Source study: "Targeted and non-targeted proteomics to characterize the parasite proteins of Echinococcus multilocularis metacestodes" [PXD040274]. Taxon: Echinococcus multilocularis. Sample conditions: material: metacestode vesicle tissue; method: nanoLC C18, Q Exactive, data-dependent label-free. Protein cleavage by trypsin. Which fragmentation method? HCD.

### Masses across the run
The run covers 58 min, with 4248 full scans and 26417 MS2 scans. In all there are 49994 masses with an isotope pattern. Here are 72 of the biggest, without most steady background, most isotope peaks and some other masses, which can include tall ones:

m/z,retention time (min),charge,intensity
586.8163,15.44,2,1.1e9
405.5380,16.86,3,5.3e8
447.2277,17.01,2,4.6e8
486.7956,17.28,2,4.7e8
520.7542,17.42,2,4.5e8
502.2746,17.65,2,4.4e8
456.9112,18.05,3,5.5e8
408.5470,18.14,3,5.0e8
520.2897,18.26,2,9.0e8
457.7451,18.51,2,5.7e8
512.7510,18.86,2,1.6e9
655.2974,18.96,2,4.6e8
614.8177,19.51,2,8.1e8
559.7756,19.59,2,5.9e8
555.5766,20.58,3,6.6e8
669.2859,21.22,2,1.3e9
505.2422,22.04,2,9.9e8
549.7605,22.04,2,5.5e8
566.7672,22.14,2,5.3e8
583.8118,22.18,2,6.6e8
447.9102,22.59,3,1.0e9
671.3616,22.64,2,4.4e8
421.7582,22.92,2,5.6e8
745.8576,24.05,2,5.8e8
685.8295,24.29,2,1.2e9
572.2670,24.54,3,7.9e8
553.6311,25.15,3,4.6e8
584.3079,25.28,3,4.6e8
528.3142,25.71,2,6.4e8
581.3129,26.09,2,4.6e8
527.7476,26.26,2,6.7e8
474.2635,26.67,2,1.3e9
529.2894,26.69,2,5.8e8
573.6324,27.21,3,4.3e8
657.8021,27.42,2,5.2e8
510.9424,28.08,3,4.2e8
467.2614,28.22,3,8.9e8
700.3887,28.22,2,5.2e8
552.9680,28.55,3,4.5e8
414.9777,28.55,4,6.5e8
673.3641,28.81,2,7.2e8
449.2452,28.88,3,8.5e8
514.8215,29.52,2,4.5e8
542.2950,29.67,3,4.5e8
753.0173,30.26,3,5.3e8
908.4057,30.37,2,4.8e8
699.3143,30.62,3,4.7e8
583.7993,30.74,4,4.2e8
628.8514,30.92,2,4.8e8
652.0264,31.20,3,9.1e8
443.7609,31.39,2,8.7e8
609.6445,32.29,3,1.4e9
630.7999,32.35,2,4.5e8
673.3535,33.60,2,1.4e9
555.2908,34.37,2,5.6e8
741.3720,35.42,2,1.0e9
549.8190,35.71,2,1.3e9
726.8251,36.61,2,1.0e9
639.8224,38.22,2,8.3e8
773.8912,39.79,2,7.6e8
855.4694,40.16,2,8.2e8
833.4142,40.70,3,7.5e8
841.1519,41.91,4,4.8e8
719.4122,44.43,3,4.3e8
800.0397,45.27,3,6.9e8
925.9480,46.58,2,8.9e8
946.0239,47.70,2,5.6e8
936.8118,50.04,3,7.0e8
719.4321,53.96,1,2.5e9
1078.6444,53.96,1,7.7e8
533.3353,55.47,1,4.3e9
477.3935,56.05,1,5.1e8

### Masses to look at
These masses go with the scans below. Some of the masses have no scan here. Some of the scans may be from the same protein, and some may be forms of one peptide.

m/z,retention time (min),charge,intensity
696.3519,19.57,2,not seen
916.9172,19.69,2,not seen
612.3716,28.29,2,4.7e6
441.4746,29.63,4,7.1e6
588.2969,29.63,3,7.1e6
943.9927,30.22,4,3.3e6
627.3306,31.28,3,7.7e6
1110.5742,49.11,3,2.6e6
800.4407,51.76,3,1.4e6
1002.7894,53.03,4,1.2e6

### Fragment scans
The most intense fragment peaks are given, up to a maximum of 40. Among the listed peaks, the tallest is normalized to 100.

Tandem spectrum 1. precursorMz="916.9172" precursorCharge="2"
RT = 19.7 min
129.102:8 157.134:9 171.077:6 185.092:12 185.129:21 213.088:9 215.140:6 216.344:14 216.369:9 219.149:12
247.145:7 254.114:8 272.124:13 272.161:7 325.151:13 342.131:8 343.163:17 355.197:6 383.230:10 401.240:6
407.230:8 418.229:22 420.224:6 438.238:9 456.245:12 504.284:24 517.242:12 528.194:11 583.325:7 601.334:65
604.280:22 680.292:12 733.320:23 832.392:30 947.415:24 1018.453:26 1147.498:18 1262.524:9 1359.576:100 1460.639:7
Fragment ions: y6 at 517.242, y7 +S at 604.280, y8 +E at 733.320, y9 +V at 832.392, y10 +D at 947.415, y11 +A at 1018.453, y12 +E at 1147.498, y13 +D at 1262.524, y14 +P at 1359.576, y14^2 at 680.292, b2 +IA at 185.129, b3 +S at 272.161, b4-18 at 355.197, b5-18 at 456.245, a2 at 157.134, int PD-28 at 185.092, int PD at 213.088, int PDE at 342.131, int PDEAD at 528.194
Best candidate: IASTTPDEADVESGGGNGR [near certain]
From: Expressed conserved protein (EmuJ_001095800, A0A068YLZ3)

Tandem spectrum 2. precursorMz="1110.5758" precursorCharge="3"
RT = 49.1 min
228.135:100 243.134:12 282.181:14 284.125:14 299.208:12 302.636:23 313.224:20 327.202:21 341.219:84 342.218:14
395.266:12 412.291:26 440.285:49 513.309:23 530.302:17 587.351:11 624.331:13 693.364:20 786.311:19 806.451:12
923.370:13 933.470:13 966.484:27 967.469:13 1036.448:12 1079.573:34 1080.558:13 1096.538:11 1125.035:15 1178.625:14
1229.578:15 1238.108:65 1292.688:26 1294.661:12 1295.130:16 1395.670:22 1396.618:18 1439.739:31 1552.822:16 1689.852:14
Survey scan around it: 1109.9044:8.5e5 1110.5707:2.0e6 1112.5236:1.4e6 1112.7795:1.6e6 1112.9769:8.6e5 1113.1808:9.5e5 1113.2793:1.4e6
Fragment ions: y5 at 530.302, y6 +Y at 693.364, y7 +L at 806.451, y8 +C(cam) at 966.484, y9 +I at 1079.573, y10 +V at 1178.625, y11 +N at 1292.688, y12 +F at 1439.739, y13 +L at 1552.822, y18^2 at 1096.538, y19^2 +G at 1125.035, y21^2 +PE at 1238.108, y22^2 +L at 1294.661, b3 +GAV at 228.135, b4 +L at 341.219, b5 +V at 440.285, y3-17 at 342.218, y21-17^2 at 1229.578, a4 at 313.224, a5 at 412.291, int PEG at 284.125, int NVI at 327.202
Best candidate: GAVLVVSNLPEGINC(cam)DHLFNVIC(cam)LYGNIAR selected as M+2 [likely]; alternatively GAVLVVSN(deam)LPEGINC(cam)DHLFNVIC(cam)LYGNIAR selected as M+1 [long shot]
The 1 Da shift has two readings: isotope or deamidation.
From: Heterolocus tagous nuclear ribonucleoprotein l (EmuJ_001116900, A0A068YF47)

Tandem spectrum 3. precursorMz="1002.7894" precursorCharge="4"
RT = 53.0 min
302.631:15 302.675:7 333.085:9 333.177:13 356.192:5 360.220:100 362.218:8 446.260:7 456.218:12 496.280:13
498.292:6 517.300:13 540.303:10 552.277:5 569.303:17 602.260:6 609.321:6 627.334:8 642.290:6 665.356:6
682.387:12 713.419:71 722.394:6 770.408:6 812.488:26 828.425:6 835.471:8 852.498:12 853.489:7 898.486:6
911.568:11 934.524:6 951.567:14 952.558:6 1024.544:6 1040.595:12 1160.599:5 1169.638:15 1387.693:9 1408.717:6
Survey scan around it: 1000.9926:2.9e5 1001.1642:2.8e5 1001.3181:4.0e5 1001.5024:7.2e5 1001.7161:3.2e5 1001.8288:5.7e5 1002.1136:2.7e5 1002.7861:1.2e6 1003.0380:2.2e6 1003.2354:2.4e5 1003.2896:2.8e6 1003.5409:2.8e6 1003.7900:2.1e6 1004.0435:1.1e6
Fragment ions: y3 +DAK at 333.177, y4 +L at 446.260, y5 +A at 517.300, y7 +PV at 713.419, y8 +V at 812.488, y9 +V at 911.568, y10 +E at 1040.595, y11 +E at 1169.638, b4 at 456.218, b5 +I at 569.303, b6 +L at 682.387, b8 +GL at 852.498, b9 +V at 951.567, b5-17 at 552.277, b6-17 at 665.356, b8-17 at 835.471, b9-17 at 934.524, int GC(cam)D at 333.085, int NQI at 356.192, int PSLLE at 540.303, int PSLLES at 627.334
Best candidate: NVNQILGLVGC(cam)DLLTISPSLLESLASMEEVVPVALDAK [very likely]
From: Transaldolase (EmuJ_000092800, A0A087VYA8)

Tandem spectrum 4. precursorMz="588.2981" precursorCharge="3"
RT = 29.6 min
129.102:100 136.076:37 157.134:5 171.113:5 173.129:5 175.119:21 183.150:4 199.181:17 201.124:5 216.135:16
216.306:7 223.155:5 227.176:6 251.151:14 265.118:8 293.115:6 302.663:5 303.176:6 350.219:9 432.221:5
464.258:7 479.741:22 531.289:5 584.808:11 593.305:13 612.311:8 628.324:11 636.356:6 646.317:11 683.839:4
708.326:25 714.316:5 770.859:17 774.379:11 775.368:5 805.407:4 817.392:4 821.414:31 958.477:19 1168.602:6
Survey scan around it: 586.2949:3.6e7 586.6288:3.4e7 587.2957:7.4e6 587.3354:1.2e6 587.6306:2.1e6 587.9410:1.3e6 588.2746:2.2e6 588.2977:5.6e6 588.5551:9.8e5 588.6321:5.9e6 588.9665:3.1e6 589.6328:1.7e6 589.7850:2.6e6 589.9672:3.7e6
Fragment ions: y1 +R at 175.119, y4 +AAF at 464.258, y5 +E at 593.305, y6 +D at 708.326, y7 +L at 821.414, y8 +H at 958.477, y8^2 at 479.741, y10 +PL at 1168.602, y10^2 at 584.808, y11^2 +S at 628.324, y13^2 +YE at 774.379, b2 +SK at 216.135, b7 at 805.407, y12-18^2 at 683.839, int LH-28 at 223.155, int LH at 251.151, int YE-28 at 265.118, int YE at 293.115, imm. Y at 136.076
Best candidate: SKYESPLHLDEAAFR [near certain]
From: Transaldolase (EmuJ_000092800, A0A087VYA8)

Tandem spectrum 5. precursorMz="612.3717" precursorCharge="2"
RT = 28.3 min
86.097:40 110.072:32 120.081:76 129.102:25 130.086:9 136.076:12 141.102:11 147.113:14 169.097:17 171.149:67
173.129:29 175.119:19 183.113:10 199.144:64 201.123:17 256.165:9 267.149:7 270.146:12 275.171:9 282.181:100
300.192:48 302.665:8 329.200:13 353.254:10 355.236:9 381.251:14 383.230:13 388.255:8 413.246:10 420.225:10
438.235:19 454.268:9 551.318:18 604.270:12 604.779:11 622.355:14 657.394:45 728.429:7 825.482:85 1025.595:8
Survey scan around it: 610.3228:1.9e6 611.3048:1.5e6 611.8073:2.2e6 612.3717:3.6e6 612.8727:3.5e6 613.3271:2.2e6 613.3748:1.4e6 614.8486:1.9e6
Fragment ions: y1 +K at 147.113, y3 +AG at 275.171, y4 +I at 388.255, y7 +PTA at 657.394, y7^2 at 329.200, y8 +A at 728.429, y9 +P at 825.482, y9^2 at 413.246, y11 +TV at 1025.595, b2 +VV at 199.144, b3 +T at 300.192, y1-18 at 129.102, y1-17 at 130.086, y10-17^2 at 454.268, b3-18 at 282.181, b4-18 at 381.251, a2 at 171.149, int PA-28 at 141.102, int PA at 169.097, int VT-28 at 173.129, int VT-18 at 183.113, int VT at 201.123, int AIA at 256.165, int APT at 270.146, int PTAI at 383.230, int PAPTA at 438.235, int PAPTAI at 551.318, imm. L/I at 86.097
Best candidate: VVTVPAPTAIAGK [near certain]
From: Heterolocus tagous nuclear ribonucleoprotein l (EmuJ_001116900, A0A068YF47)

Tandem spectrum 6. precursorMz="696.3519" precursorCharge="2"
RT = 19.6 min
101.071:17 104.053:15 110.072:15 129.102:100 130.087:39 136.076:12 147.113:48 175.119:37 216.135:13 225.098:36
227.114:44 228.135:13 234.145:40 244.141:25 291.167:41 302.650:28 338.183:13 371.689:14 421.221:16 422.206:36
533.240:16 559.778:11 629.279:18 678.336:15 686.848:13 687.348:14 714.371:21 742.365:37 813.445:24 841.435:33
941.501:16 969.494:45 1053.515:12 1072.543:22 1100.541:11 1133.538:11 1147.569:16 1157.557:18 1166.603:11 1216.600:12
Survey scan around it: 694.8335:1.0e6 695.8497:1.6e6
Fragment ions: y1 +K at 147.113, y2 +S at 234.145, y3 +G at 291.167, y4 +M at 422.206, y11 at 1147.569, b2 +SR at 244.141, b6 at 629.279, b7 +I at 742.365, b7^2 at 371.689, b8 +V at 841.435, b8^2 at 421.221, b9 +Q at 969.494, b10 +M at 1100.541, b11 +G at 1157.557, y1-18 at 129.102, y1-17 at 130.087, y2-18 at 216.135, y5-17 at 533.240, b2-17 at 227.114, a7 at 714.371, a8 at 813.445, a9 at 941.501, a10 at 1072.543, parent-18^2 at 686.848, int VQ at 228.135, imm. Q at 101.071, imm. M at 104.053, parent-18^2 iso1 at 687.348
Best candidate: SRPGC(cam)AIVQMGSK selected as M+1 [near certain]
From: Heterolocus tagous nuclear ribonucleoprotein l (EmuJ_001116900, A0A068YF47)

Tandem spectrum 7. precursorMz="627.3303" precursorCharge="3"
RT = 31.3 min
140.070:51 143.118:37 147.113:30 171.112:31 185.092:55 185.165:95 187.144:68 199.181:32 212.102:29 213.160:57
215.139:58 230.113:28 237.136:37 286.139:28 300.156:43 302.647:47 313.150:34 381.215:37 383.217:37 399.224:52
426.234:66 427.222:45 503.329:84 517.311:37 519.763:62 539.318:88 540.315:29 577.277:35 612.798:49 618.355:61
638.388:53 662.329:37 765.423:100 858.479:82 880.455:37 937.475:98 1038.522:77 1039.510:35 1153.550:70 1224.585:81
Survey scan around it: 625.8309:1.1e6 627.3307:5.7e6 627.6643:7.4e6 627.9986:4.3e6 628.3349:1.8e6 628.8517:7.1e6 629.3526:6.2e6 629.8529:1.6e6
Fragment ions: y1 +K at 147.113, y4 +SIR at 503.329, y5 +D at 618.355, y6 +F at 765.423, y6^2 at 383.217, y7 +D at 880.455, y8 +G at 937.475, y9 +T at 1038.522, y9^2 at 519.763, y10 +D at 1153.550, y10^2 at 577.277, y11 +A at 1224.585, y11^2 at 612.798, y12^2 +V at 662.329, b2 +QT at 230.113, b2-18 at 212.102, b3-18 at 313.150, b4-18 at 426.234, b4-17 at 427.222, b5-18 at 539.318, b6-18 at 638.388, int VA-28 at 143.118, int VA at 171.112, int IV-28 at 185.165, int TI-28 at 187.144, int IV at 213.160, int TI at 215.139, int VAD at 286.139, int IVAD at 399.224
Best candidate: QTTIIVADTGDFDSIRK [near certain]
From: Transaldolase (EmuJ_000092800, A0A087VYA8)

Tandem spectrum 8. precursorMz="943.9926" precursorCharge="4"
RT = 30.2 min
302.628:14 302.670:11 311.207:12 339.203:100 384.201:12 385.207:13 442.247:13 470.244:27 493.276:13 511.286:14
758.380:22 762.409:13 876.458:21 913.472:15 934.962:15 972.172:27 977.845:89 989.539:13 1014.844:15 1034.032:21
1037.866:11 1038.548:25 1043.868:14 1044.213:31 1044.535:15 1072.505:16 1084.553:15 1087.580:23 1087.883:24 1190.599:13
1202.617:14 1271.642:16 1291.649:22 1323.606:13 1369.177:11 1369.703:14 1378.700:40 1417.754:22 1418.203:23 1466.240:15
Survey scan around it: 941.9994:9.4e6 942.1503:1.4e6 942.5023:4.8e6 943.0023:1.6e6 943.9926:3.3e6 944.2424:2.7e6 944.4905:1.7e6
Fragment ions: y8 at 762.409, y9 +N at 876.458, y10 +L at 989.539, y12 +SN at 1190.599, y13 +T at 1291.649, y14 +S at 1378.700, y15^2 +H at 758.380, y22^2 at 1034.032, y23^2 +T at 1084.553, y25^2 +HV at 1202.617, y29^2 at 1417.754, y30^2 +P at 1466.240, y30^3 at 977.845, y32^3 +PT at 1043.868, b5 at 511.286, b5-18 at 493.276, int PQI at 339.203, int PQIM at 470.244
Best candidate: TAPQIMPTPPPVHHVTPAGIGVGHSTSNLNSTSVAAAR selected as M+2 [very likely]
From: Heterolocus tagous nuclear ribonucleoprotein l (EmuJ_001116900, A0A068YF47)

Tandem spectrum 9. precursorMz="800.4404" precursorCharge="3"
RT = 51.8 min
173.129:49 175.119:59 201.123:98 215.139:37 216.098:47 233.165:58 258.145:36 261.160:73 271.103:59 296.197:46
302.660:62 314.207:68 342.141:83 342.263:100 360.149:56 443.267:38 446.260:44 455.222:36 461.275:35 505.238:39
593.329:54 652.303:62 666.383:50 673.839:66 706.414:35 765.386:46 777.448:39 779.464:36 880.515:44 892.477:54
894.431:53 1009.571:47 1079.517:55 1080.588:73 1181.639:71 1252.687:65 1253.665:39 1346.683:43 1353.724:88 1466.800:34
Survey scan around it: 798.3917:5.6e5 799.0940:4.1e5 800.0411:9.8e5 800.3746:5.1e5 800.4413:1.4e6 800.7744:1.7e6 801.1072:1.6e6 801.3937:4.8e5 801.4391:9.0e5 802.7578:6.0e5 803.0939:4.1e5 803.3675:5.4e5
Fragment ions: y5 at 666.383, y6 +I at 779.464, y7 +T at 880.515, y8 +E at 1009.571, y9 +A at 1080.588, y10 +T at 1181.639, y11 +A at 1252.687, y12 +T at 1353.724, y13 +L at 1466.800, b5 at 360.149, b4-18 at 271.103, b5-18 at 342.141, b6-18 at 455.222, int SGA at 216.098, int LSI-18 at 296.197, int LSI at 314.207, int SILF at 461.275
Best candidate: SGSGALSILFLTATAETIYDKIK [very likely]
From: Amino acid transporter (EmuJ_001182500, A0A068Y1D3)

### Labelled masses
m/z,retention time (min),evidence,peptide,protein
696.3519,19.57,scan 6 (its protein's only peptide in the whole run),SRPGC(cam)AIVQMGSK selected as M+1,Heterolocus tagous nuclear ribonucleoprotein l (A0A068YF47) (rests on one peptide)
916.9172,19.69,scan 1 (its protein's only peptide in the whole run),IASTTPDEADVESGGGNGR,Expressed conserved protein (A0A068YLZ3) (rests on one peptide)
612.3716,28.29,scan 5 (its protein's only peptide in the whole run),VVTVPAPTAIAGK,Heterolocus tagous nuclear ribonucleoprotein l (A0A068YF47) (rests on one peptide)
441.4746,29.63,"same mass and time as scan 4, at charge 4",SKYESPLHLDEAAFR,Transaldolase (A0A087VYA8)
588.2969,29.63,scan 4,SKYESPLHLDEAAFR,Transaldolase (A0A087VYA8)
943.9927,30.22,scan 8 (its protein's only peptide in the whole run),TAPQIMPTPPPVHHVTPAGIGVGHSTSNLNSTSVAAAR selected as M+2,Heterolocus tagous nuclear ribonucleoprotein l (A0A068YF47) (rests on one peptide)
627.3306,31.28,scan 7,QTTIIVADTGDFDSIRK,Transaldolase (A0A087VYA8)
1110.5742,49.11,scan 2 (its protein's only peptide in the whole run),GAVLVVSNLPEGINC(cam)DHLFNVIC(cam)LYGNIAR selected as M+2 (uncertain),Heterolocus tagous nuclear ribonucleoprotein l (A0A068YF47) (rests on one peptide)
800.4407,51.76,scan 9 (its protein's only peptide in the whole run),SGSGALSILFLTATAETIYDKIK,Amino acid transporter (A0A068Y1D3) (rests on one peptide)
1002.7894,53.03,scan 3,NVNQILGLVGC(cam)DLLTISPSLLESLASMEEVVPVALDAK,Transaldolase (A0A087VYA8)

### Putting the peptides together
- Scans 2, 5, 6 and 8: 4 peptides of Heterolocus tagous nuclear ribonucleoprotein l (EmuJ_001116900, A0A068YF47). These scans cover residues 382-419, 431-460, 466-478 and 668-680 of its 860 residues.
- Scans 3, 4 and 7: 3 peptides of Transaldolase (EmuJ_000092800, A0A087VYA8). These scans cover residues 12-28, 232-269 and 275-289 of its 328 residues.